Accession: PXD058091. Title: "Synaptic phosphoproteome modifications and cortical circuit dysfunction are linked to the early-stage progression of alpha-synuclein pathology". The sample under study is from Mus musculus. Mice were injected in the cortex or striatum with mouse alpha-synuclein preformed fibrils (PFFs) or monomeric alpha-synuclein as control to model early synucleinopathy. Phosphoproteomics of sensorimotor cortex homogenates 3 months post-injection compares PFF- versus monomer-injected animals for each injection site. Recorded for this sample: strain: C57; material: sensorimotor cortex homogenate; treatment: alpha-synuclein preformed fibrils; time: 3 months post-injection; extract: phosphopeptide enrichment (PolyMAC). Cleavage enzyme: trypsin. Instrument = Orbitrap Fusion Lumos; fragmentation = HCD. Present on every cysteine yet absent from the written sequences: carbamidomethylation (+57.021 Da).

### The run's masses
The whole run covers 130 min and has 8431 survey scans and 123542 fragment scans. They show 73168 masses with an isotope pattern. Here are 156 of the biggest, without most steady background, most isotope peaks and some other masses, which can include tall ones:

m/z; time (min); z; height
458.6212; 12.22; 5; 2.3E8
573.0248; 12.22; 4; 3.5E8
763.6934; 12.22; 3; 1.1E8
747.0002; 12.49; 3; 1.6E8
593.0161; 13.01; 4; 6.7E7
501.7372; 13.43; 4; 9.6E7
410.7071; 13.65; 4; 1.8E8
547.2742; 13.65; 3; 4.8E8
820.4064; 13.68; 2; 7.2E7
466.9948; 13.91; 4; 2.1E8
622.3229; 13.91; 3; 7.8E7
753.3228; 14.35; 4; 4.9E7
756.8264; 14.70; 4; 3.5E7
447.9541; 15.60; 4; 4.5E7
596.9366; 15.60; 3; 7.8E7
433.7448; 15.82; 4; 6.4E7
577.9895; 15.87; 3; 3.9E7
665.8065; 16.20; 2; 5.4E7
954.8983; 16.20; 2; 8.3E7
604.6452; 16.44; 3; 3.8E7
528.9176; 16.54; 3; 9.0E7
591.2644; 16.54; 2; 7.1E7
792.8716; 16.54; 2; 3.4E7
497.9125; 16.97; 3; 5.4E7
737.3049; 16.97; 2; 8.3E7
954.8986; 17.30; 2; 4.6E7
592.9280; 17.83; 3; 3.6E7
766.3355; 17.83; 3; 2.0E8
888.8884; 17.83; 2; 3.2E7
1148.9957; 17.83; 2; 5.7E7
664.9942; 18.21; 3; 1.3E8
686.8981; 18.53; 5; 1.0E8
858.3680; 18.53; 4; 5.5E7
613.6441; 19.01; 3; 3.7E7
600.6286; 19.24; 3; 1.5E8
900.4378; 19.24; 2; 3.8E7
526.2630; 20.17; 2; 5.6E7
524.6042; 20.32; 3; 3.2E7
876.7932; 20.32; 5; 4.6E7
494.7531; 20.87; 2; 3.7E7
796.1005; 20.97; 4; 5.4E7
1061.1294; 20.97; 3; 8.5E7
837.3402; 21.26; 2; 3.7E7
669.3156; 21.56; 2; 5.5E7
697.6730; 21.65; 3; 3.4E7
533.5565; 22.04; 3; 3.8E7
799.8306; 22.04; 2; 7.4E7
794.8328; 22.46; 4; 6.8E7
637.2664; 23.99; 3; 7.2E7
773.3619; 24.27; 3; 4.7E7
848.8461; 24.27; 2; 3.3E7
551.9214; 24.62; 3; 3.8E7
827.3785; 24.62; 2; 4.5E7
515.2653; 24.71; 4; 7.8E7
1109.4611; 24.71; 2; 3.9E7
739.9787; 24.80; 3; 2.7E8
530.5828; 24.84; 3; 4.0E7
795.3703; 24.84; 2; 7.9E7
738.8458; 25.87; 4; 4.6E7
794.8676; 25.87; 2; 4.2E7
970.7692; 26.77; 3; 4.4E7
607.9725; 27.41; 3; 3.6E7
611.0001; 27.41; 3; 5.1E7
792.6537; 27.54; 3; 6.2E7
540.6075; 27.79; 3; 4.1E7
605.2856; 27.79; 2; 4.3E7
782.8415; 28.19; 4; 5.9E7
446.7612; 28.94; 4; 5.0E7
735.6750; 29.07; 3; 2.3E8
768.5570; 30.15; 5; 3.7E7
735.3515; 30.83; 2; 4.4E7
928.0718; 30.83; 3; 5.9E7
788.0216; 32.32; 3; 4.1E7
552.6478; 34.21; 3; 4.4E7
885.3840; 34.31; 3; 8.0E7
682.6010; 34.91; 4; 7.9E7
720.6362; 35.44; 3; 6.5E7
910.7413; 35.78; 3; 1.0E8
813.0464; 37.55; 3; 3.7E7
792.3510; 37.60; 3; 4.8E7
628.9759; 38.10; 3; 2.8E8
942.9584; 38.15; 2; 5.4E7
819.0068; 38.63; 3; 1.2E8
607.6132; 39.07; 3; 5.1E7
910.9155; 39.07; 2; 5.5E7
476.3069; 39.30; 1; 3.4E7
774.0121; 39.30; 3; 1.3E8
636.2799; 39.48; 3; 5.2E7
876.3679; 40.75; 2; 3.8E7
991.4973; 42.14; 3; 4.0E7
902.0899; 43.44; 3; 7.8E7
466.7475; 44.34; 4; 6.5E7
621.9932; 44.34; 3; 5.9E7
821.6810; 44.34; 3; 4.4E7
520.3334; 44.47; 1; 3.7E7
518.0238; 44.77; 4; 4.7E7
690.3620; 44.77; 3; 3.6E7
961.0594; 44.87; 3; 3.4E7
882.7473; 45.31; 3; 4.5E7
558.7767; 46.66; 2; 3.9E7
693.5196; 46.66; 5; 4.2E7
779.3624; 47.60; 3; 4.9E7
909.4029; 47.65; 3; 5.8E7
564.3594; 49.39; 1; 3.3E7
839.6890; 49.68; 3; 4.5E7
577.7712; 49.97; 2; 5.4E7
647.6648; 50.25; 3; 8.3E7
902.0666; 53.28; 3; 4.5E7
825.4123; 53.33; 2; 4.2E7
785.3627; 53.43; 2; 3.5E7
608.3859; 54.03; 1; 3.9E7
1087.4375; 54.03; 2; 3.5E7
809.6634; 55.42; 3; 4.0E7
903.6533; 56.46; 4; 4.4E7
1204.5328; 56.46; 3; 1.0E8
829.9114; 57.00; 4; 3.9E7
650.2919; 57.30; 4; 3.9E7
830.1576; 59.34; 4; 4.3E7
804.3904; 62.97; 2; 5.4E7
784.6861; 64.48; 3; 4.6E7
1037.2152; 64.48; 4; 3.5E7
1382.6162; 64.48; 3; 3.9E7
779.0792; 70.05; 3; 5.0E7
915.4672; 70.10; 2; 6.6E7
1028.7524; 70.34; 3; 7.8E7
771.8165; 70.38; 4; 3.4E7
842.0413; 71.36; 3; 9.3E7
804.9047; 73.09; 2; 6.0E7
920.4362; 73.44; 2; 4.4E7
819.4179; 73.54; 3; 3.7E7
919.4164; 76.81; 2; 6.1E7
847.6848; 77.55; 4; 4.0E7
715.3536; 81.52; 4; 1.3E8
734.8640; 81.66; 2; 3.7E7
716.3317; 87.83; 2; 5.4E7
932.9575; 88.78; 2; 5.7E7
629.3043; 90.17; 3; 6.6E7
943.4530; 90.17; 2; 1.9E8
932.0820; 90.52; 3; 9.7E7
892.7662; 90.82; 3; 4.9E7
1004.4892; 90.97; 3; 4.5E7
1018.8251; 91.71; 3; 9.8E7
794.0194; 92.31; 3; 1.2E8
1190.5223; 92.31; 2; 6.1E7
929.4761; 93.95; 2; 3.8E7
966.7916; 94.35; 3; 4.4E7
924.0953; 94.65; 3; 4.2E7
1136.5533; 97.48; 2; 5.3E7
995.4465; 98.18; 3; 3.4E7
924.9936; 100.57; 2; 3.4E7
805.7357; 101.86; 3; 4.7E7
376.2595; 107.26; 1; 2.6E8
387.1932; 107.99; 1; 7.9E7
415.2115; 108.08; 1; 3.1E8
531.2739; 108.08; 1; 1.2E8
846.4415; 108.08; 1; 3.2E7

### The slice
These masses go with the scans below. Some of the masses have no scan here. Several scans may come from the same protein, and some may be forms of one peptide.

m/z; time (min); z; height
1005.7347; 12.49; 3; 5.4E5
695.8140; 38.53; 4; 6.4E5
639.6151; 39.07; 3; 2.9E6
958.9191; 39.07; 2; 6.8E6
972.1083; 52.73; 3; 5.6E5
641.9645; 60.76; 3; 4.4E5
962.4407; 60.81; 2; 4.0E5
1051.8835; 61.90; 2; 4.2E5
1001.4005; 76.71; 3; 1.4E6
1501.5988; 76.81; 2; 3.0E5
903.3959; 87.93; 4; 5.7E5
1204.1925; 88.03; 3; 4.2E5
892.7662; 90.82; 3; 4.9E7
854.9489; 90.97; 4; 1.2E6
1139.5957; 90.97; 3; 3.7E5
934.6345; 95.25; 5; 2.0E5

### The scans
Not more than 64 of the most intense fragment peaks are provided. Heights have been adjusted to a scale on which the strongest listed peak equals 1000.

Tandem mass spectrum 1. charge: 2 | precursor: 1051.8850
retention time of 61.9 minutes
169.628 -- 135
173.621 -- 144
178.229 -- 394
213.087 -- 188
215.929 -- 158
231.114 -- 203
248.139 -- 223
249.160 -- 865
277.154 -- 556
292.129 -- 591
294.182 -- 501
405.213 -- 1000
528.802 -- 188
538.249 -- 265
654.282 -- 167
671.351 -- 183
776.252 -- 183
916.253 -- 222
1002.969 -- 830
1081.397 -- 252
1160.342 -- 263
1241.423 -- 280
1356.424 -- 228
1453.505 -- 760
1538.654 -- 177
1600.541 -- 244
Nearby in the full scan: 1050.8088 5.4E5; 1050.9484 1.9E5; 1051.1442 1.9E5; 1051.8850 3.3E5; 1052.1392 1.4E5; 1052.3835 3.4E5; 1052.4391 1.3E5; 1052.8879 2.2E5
Assignments: 213.087 (internal PD), 249.160 (a2), 277.154 (b2), 292.129 (internal YQ), 294.182 (y2), 405.213 (b3), 538.249 (y4), 776.252 (y12^2+), 1081.397 (y9-98), 1241.423 (y10-98), 1453.505 (y12-98)
Match: IYQFPDCDS[+79.9663]DEDEDFK - fairly confident, 90%
Source protein: Septin-4 (Septin4, P28661)

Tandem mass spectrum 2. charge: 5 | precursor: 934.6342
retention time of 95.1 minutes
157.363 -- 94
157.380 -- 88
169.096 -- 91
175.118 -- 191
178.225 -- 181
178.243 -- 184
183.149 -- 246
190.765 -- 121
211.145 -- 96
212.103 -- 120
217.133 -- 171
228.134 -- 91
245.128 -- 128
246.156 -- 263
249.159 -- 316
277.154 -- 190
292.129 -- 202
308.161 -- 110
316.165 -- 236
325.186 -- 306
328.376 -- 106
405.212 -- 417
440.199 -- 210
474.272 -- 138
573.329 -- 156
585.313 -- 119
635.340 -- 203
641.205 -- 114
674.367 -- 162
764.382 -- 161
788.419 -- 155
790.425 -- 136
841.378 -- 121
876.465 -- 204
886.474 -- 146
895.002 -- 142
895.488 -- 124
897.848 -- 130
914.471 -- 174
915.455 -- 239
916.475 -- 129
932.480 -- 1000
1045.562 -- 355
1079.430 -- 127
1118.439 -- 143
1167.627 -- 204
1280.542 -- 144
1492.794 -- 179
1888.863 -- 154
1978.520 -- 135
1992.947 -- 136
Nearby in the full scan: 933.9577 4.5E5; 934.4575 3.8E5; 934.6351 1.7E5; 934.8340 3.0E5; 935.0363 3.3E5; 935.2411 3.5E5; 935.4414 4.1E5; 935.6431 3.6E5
Assignments: 175.118 (y1), 183.149 (internal IP-28), 211.145 (internal IP), 217.133 (internal FP-28), 245.128 (internal FP), 246.156 (y2), 249.159 (a2), 277.154 (b2), 292.129 (internal YQ), 316.165 (internal PFA), 405.212 (b3), 474.272 (y4), 573.329 (y5), 788.419 (y7), 914.471 (y9-18), 915.455 (y9-17), 932.480 (y9), 1045.562 (y10)
Match: IYQFPDCDSDEDEDFKLQDQALKES[+79.9663]IPFAVIGSNTVVEAR - tentative, 60%; IYQFPDCDS[+79.9663]DEDEDFKLQDQALKESIPFAVIGSNTVVEAR - doubtful, 30%
These differ only in where the modification sits.
Source protein: Septin-4 (Septin4, P28661)

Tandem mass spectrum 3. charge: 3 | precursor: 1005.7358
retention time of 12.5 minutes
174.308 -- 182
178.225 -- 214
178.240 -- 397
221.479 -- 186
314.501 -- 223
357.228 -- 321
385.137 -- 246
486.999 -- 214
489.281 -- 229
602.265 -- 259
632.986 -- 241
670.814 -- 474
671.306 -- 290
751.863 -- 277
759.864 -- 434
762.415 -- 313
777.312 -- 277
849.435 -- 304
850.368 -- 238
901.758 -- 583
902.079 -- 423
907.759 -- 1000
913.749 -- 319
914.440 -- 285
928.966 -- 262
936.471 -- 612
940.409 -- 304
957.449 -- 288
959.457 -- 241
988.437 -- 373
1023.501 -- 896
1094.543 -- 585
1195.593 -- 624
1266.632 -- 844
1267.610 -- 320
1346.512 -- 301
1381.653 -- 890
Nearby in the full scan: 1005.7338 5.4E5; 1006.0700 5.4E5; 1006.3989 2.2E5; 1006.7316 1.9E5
Assignments: 357.228 (b3), 489.281 (y5), 759.864 (y16^2+), 762.415 (y8), 849.435 (y9), 936.471 (y10), 959.457 (y20-98^2+), 1023.501 (y11), 1094.543 (y12), 1195.593 (y13), 1266.632 (y14), 1381.653 (y15)
Match: LSRHS[+79.9663]DS[+79.9663]GS[+79.9663]DSKHDATASSSTTAAATAR - doubtful, 15%; LS[+79.9663]RHS[+79.9663]DSGS[+79.9663]DSKHDATASSSTTAAATAR - doubtful, 15%; LSRHS[+79.9663]DS[+79.9663]GSDS[+79.9663]KHDATASSSTTAAATAR - doubtful, 10%; LS[+79.9663]RHSDS[+79.9663]GS[+79.9663]DSKHDATASSSTTAAATAR - doubtful, 10%; anything else - tentative, 50%
These differ only in where the modification sits.
Source protein: Protein bassoon (Bsn, O88737), if the peptide is right

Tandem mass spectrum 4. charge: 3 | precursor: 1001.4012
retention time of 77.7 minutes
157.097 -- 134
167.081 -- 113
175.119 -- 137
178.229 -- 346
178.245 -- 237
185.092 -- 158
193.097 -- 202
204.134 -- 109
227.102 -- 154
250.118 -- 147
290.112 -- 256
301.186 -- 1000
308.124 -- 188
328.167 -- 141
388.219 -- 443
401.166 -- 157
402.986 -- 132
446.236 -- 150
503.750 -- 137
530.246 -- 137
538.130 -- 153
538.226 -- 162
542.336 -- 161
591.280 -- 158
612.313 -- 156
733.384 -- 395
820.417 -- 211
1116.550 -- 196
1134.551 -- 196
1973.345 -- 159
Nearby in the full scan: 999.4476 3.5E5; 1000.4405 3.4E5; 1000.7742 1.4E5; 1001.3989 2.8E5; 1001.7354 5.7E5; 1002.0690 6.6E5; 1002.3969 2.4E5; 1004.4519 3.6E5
Assignments: 157.097 (internal SP-28), 167.081 (internal SP-18), 185.092 (internal SP), 193.097 (a2), 204.134 (y2), 290.112 (b3-18), 301.186 (y3), 308.124 (b3), 388.219 (y4), 401.166 (internal PSES), 733.384 (y7), 820.417 (y8)
Match: GYSYFT[+79.9663]GS[+79.9663]SPPLSPST[+79.9663]PSESPTFSPGK - doubtful, 15%; GYSYFT[+79.9663]GS[+79.9663]SPPLS[+79.9663]PSTPSESPTFSPGK - doubtful, 10%; GYSYFT[+79.9663]GS[+79.9663]S[+79.9663]PPLSPSTPSESPTFSPGK - doubtful, 5%; anything else - leaning, 70%
These differ only in where the modification sits.
Source protein: Protein bassoon (Bsn, O88737), if the peptide is right

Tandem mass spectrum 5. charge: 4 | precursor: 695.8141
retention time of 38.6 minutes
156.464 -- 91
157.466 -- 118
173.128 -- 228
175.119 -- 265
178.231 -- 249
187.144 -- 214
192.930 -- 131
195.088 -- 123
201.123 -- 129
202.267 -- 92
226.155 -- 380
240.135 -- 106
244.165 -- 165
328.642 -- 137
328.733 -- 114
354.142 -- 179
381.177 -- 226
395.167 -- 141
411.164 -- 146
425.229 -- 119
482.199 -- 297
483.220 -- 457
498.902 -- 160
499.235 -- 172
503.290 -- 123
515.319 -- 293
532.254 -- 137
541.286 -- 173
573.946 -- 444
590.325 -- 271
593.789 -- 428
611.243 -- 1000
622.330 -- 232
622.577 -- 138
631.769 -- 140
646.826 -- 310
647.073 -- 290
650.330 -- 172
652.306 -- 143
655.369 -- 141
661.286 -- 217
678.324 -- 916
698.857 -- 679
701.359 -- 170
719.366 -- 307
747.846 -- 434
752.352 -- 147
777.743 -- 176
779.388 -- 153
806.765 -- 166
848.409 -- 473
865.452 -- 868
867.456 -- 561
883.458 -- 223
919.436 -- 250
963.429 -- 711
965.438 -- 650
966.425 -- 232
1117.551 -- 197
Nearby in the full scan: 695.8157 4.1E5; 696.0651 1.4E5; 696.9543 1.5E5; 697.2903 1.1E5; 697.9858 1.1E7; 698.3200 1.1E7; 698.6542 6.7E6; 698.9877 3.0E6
Assignments: 175.119 (y1), 395.167 (a3), 498.902 (y13^3+), 499.235 (y13^3+ M+1), 503.290 (y4), 573.946 (y15^3+), 590.325 (y5), 593.789 (y11-98^2+), 650.330 (y12-98^2+), 698.857 (y13-98^2+), 701.359 (y6-18), 719.366 (y6), 747.846 (y13^2+), 779.388 (b6), 848.409 (y7), 919.436 (y8), 963.429 (b8-98), 1117.551 (y10)
Match: T[+79.9663]LQRSLS[+79.9663]DPKPLS[+79.9663]PTAEESAKER - tentative, 45%; TLQRS[+79.9663]LS[+79.9663]DPKPLS[+79.9663]PTAEESAKER - doubtful, 30%; T[+79.9663]LQRS[+79.9663]LSDPKPLS[+79.9663]PTAEESAKER - doubtful, 20%
These differ only in where the modification sits.
Source protein: Protein bassoon (Bsn, O88737)

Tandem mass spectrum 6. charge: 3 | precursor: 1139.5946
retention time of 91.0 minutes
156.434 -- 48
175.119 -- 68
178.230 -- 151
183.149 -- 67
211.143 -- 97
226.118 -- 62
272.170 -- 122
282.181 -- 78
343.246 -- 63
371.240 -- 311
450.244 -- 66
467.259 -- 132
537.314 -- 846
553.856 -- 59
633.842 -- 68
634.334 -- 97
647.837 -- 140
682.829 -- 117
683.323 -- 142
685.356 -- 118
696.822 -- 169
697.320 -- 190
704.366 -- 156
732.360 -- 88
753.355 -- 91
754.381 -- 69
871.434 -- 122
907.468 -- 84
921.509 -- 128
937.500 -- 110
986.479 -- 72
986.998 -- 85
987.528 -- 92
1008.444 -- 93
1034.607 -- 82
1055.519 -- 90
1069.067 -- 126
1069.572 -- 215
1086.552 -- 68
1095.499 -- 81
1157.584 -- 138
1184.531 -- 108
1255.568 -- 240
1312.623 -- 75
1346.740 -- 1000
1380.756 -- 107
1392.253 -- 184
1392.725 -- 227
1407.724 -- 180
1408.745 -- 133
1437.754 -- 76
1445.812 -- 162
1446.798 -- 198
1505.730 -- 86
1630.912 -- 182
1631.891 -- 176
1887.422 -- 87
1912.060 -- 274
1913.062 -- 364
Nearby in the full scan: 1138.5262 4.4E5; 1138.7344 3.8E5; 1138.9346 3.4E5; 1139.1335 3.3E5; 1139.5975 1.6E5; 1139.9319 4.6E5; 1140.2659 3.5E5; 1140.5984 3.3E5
Assignments: 175.119 (y1), 183.149 (internal LP-28), 211.143 (internal LP), 282.181 (internal PLA), 343.246 (a3), 371.240 (b3), 467.259 (internal PLAGQ), 537.314 (b5-98), 647.837 (b12-98^2+), 696.822 (b12^2+), 697.320 (b12^2+ M+1), 704.366 (b13-98^2+), 753.355 (b13^2+), 921.509 (y8), 937.500 (b18-98^2+), 986.479 (b18^2+), 1034.607 (y9), 1086.552 (b10-98), 1157.584 (b11-98), 1184.531 (b10), 1255.568 (b11), 1346.740 (y12), 1407.724 (b13-98), 1445.812 (y13), 1505.730 (b13), 1630.912 (y15), 1912.060 (y18), 1913.062 (y18 M+1)
Match: RTLPS[+79.9663]PPPEEAHLPLAGQVPSQLYAASLLQR - fairly confident, 90%
Source protein: Protein bassoon (Bsn, O88737)

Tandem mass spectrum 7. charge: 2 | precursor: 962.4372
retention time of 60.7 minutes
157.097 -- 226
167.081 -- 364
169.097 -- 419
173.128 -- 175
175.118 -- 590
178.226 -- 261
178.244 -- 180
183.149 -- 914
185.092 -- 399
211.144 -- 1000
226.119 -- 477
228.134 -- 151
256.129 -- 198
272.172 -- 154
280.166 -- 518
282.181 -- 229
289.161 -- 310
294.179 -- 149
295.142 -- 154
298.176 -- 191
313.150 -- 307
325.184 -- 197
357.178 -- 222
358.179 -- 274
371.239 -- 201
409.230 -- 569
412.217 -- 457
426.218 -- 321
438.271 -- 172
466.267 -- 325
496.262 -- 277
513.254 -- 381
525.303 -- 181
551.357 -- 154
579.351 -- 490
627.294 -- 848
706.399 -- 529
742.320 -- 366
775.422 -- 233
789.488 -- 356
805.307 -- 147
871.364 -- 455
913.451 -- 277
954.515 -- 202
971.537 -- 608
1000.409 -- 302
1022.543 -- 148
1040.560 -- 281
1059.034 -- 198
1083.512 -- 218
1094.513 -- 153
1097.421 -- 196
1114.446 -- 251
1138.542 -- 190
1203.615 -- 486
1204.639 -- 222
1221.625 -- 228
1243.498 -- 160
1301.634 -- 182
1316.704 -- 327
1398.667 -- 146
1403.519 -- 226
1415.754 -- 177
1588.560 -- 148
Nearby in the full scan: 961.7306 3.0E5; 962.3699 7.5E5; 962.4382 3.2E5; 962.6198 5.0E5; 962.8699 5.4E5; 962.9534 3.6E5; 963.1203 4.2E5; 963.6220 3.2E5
Assignments: 157.097 (a2), 167.081 (b2-18), 175.118 (y1), 185.092 (b2), 280.166 (internal PLS-18), 295.142 (b3-18), 298.176 (internal PLS), 313.150 (b3), 325.184 (internal PQV), 409.230 (y3), 412.217 (b4), 438.271 (internal PQVL), 496.262 (y4), 525.303 (b5), 706.399 (y6), 775.422 (y7-98), 913.451 (parent-98^2+), 971.537 (y9-98), 1138.542 (y10-98)
Match: SPQVLYS[+79.9663]PVS[+79.9663]PLSPHR - fairly confident, 90%
Source protein: Protein bassoon (Bsn, O88737)

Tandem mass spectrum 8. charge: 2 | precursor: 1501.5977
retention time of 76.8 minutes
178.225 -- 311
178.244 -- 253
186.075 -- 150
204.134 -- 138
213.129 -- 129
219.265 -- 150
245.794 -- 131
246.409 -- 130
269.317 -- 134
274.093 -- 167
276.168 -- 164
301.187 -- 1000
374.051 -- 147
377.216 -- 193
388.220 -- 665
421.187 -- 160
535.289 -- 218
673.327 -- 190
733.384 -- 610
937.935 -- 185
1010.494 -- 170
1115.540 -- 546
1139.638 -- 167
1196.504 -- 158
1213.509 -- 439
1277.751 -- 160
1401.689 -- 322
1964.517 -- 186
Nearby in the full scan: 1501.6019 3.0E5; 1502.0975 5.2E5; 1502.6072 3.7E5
Assignments: 204.134 (y2), 301.187 (y3), 388.220 (y4), 535.289 (y5), 733.384 (y7), 937.935 (y18-98^2+), 1115.540 (y11-98), 1196.504 (y11-17), 1213.509 (y11)
Match: GYS[+79.9663]YFTGSSPPLS[+79.9663]PSTPS[+79.9663]ESPTFSPGK - tentative, 40%; GY[+79.9663]SYFTGSSPPLS[+79.9663]PSTPS[+79.9663]ESPTFSPGK - doubtful, 20%; GY[+79.9663]S[+79.9663]YFTGSSPPLSPSTPSES[+79.9663]PTFSPGK - doubtful, 5%; anything else - doubtful, 35%
These differ only in where the modification sits.
Source protein: Protein bassoon (Bsn, O88737), if the peptide is right

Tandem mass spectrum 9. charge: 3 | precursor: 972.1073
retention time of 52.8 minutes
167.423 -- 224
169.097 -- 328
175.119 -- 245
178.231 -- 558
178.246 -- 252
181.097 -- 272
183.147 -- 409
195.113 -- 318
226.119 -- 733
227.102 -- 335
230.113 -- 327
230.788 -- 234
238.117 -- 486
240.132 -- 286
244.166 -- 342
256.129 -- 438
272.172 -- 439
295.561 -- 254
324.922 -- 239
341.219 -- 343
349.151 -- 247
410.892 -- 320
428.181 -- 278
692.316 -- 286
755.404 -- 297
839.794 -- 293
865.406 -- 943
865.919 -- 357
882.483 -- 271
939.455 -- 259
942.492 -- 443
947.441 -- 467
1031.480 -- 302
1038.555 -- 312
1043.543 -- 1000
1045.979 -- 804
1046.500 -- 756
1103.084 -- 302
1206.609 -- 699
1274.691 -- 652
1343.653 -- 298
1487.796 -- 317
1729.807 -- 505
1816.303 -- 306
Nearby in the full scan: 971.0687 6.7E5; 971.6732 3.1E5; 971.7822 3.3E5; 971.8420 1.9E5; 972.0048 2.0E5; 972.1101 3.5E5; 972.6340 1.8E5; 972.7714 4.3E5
Assignments: 175.119 (y1), 256.129 (b3-18), 272.172 (y2), 865.406 (y15^2+), 939.455 (parent-98^3+), 942.492 (y8), 1043.543 (y9), 1045.979 (y18^2+), 1206.609 (y10), 1343.653 (y11), 1729.807 (y15)
Match: SSVSQS[+79.9663]PAPTYPSDSHYTSLEQNVPR - leaning, 65%; SS[+79.9663]VSQSPAPTYPSDSHYTSLEQNVPR - doubtful, 10%; S[+79.9663]SVSQSPAPTYPSDSHYTSLEQNVPR - doubtful, 5%; SSVS[+79.9663]QSPAPTYPSDSHYTSLEQNVPR - doubtful, 5%
These differ only in where the modification sits.
Source protein: Protein bassoon (Bsn, O88737)

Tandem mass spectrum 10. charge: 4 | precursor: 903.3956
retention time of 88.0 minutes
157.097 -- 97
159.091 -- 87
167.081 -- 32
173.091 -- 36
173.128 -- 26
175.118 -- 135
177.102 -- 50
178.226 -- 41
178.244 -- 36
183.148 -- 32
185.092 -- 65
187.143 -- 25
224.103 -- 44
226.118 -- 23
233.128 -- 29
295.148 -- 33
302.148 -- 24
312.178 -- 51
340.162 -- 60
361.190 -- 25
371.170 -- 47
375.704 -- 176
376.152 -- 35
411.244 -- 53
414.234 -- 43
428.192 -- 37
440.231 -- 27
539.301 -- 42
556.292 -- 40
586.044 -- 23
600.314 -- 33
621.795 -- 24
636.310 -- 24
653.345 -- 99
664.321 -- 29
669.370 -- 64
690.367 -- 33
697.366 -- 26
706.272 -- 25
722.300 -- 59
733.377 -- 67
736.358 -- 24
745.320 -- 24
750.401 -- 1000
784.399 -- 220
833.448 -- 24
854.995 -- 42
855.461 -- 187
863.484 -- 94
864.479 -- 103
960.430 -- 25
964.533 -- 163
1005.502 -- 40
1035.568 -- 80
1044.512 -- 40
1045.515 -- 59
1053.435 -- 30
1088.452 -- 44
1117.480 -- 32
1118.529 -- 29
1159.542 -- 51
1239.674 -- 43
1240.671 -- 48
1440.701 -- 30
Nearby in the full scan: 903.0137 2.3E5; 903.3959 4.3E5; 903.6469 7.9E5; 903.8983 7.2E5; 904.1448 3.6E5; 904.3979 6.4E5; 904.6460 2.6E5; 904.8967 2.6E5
Assignments: 157.097 (a2), 159.091 (W immonium), 167.081 (b2-18), 173.091 (internal AT), 175.118 (y1), 185.092 (b2), 295.148 (y2-17), 312.178 (y2), 340.162 (internal PNQ), 371.170 (b3), 375.704 (y6^2+), 376.152 (internal DPY), 411.244 (y3), 414.234 (internal GKLD), 428.192 (b4), 539.301 (y4), 556.292 (b5), 653.345 (y5), 669.370 (b6), 697.366 (internal PWGKLD), 733.377 (y6-17), 750.401 (y6), 784.399 (b7), 863.484 (y7), 964.533 (y8), 1035.568 (y9), 1044.512 (b9), 1159.542 (b10), 1239.674 (y11), 1240.671 (y11 M+1)
Match: SPWGKLDPYDS[+79.9663]S[+79.9663]EDDKEYVGFATLPNQVHR - tentative, 45%; SPWGKLDPYDSS[+79.9663]EDDKEY[+79.9663]VGFATLPNQVHR - doubtful, 25%; SPWGKLDPYDS[+79.9663]SEDDKEY[+79.9663]VGFATLPNQVHR - doubtful, 25%
These differ only in where the modification sits.
Source protein: Septin-4 (Septin4, P28661)

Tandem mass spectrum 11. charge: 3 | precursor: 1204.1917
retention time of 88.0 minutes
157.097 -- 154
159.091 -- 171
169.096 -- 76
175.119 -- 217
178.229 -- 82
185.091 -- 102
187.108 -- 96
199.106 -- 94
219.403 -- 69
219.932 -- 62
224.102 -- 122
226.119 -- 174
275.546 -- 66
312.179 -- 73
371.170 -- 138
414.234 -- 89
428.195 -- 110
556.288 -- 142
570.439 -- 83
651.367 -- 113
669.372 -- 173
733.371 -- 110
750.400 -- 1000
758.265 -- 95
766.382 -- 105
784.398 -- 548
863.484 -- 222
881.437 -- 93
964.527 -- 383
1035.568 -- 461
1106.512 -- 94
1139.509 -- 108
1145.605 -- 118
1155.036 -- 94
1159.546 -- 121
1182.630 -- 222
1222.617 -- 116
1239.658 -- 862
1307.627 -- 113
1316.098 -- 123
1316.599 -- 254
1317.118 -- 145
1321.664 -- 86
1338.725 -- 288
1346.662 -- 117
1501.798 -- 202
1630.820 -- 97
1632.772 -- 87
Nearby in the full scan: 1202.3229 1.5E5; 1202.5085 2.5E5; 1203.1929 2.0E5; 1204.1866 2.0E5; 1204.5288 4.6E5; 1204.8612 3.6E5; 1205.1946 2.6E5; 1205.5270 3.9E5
Assignments: 157.097 (a2), 159.091 (W immonium), 175.119 (y1), 185.091 (b2), 312.179 (y2), 371.170 (b3), 414.234 (internal GKLD), 428.195 (b4), 556.288 (b5), 651.367 (b6-18), 669.372 (b6), 733.371 (y6-17), 750.400 (y6), 766.382 (b7-18), 784.398 (b7), 863.484 (y7), 964.527 (y8), 1035.568 (y9), 1159.546 (b10), 1182.630 (y10), 1222.617 (y11-17), 1239.658 (y11), 1338.725 (y12), 1501.798 (y13), 1630.820 (y14)
Match: SPWGKLDPYDS[+79.9663]S[+79.9663]EDDKEYVGFATLPNQVHR - fairly confident, 90%; SPWGKLDPY[+79.9663]DS[+79.9663]SEDDKEYVGFATLPNQVHR - doubtful, 5%
These differ only in where the modification sits.
Source protein: Septin-4 (Septin4, P28661)

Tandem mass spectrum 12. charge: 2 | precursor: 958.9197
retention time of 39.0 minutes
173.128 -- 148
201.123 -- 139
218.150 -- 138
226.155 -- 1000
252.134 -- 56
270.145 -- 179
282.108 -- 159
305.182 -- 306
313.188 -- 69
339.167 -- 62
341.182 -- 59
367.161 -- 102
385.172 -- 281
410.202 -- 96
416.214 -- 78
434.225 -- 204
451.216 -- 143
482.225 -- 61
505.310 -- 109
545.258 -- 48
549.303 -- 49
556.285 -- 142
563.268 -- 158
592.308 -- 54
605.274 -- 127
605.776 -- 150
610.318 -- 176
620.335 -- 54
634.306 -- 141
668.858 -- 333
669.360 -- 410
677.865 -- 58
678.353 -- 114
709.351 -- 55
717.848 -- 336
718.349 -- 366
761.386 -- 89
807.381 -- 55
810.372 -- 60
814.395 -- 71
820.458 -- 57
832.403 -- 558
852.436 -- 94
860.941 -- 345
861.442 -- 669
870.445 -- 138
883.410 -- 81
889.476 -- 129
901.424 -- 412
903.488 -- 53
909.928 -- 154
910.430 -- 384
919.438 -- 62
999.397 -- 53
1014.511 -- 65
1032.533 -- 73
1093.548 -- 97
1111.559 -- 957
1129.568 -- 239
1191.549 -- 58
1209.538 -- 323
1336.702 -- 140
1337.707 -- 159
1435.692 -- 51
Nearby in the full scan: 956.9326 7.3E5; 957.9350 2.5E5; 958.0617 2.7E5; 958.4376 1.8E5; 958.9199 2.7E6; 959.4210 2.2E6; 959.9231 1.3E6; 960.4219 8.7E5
Assignments: 173.128 (a2), 201.123 (b2), 218.150 (y2), 226.155 (internal PK), 270.145 (b3-98), 305.182 (y3), 341.182 (internal DPK), 385.172 (b4-98), 416.214 (y4-18), 434.225 (y4), 482.225 (b5-98), 545.258 (y5-18), 556.285 (y11-98^2+), 563.268 (y5), 605.274 (y11^2+), 605.776 (y11^2+ M+1), 610.318 (b6-98), 620.335 (y12-98^2+), 634.306 (y6), 668.858 (y13-98^2+), 669.360 (y13-98^2+ M+1), 717.848 (y13^2+), 718.349 (y13^2+ M+1), 814.395 (y8-18), 820.458 (b8-98), 832.403 (y8), 909.928 (parent-98^2+), 999.397 (y9), 1014.511 (y10-98), 1111.559 (y11-98), 1209.538 (y11), 1336.702 (y13-98), 1337.707 (y13-98 M+1)
Match: SLS[+79.9663]DPKPLS[+79.9663]PTAEESAK - fairly confident, 95%; S[+79.9663]LSDPKPLS[+79.9663]PTAEESAK - doubtful, 5%
These differ only in where the modification sits.
Source protein: Protein bassoon (Bsn, O88737)

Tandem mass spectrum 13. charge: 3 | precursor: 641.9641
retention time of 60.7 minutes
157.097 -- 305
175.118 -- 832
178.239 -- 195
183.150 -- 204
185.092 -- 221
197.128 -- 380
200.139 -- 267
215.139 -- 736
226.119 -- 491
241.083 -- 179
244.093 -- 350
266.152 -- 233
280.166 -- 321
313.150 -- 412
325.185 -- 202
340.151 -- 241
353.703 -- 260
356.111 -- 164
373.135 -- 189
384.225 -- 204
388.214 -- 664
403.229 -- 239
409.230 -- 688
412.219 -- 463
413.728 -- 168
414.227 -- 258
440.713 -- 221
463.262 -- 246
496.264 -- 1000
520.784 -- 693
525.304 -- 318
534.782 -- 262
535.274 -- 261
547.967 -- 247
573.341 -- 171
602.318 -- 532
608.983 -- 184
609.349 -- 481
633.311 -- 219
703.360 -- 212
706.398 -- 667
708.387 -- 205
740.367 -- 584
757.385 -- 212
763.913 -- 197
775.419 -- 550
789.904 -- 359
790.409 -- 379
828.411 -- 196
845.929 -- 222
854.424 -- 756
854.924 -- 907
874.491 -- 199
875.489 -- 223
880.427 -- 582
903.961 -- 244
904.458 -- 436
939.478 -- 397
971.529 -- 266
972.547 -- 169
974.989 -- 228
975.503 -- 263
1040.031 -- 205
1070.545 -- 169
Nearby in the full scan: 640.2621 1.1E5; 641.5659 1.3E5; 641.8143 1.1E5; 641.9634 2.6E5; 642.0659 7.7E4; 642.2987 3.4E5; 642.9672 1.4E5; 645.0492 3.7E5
The same neutral mass as scan 7, in a different charge state and at about the same time. Shared peaks include that scan's b2, b3, b4, b5, y1, y3, y4 and y6.
Assignments: 157.097 (a2), 175.118 (y1), 185.092 (b2), 313.150 (b3), 325.185 (internal PQV), 353.703 (y6^2+), 384.225 (a4), 388.214 (y7-98^2+), 409.230 (y3), 412.219 (b4), 496.264 (y4), 525.304 (b5), 609.349 (y5), 706.398 (y6), 757.385 (b7-98), 775.419 (y7-98), 874.491 (y8-98), 875.489 (y8-98 M+1)
Match: SPQVLYS[+79.9663]PVS[+79.9663]PLSPHR - leaning, 80%; SPQVLY[+79.9663]SPVS[+79.9663]PLSPHR - doubtful, 15%
These differ only in where the modification sits.
Source protein: Protein bassoon (Bsn, O88737)

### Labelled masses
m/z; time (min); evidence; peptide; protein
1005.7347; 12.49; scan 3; LSRHS[+79.9663]DS[+79.9663]GS[+79.9663]DSKHDATASSSTTAAATAR (only a guess); Bsn, if the peptide is right
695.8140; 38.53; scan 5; T[+79.9663]LQRSLS[+79.9663]DPKPLS[+79.9663]PTAEESAKER (site uncertain); Bsn
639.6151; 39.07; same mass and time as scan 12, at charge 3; SLS[+79.9663]DPKPLS[+79.9663]PTAEESAK (site uncertain); Bsn
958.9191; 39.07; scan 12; SLS[+79.9663]DPKPLS[+79.9663]PTAEESAK (site uncertain); Bsn
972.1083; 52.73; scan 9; SSVSQS[+79.9663]PAPTYPSDSHYTSLEQNVPR (site uncertain); Bsn
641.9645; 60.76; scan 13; SPQVLYS[+79.9663]PVS[+79.9663]PLSPHR (site uncertain); Bsn
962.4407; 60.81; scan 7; SPQVLYS[+79.9663]PVS[+79.9663]PLSPHR; Bsn
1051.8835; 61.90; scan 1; IYQFPDCDS[+79.9663]DEDEDFK; Septin4
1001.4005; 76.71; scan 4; GYSYFT[+79.9663]GS[+79.9663]SPPLSPST[+79.9663]PSESPTFSPGK (only a guess); Bsn, if the peptide is right
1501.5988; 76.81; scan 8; GYS[+79.9663]YFTGSSPPLS[+79.9663]PSTPS[+79.9663]ESPTFSPGK (only a guess); Bsn, if the peptide is right
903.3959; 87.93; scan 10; SPWGKLDPYDS[+79.9663]S[+79.9663]EDDKEYVGFATLPNQVHR (site uncertain); Septin4
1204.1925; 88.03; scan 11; SPWGKLDPYDS[+79.9663]S[+79.9663]EDDKEYVGFATLPNQVHR (site uncertain); Septin4
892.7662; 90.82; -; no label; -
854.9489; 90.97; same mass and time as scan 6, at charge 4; RTLPS[+79.9663]PPPEEAHLPLAGQVPSQLYAASLLQR; Bsn
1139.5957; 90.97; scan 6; RTLPS[+79.9663]PPPEEAHLPLAGQVPSQLYAASLLQR; Bsn
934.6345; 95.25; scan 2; IYQFPDCDSDEDEDFKLQDQALKES[+79.9663]IPFAVIGSNTVVEAR (site uncertain); Septin4

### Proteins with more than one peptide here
- Scans 1, 2, 10 and 11: 3 peptides of Septin-4 (Septin4, P28661). These scans cover residues 107-136 and 317-356 of its 478 residues.
- Scans 5, 6, 7, 9, 12 and 13: 5 peptides of Protein bassoon (Bsn, O88737). These scans cover residues 2799-2814, 2854-2876, 2904-2934 and 3213-3238 of its 3942 residues. Scans 3, 4 and 8 may belong here too.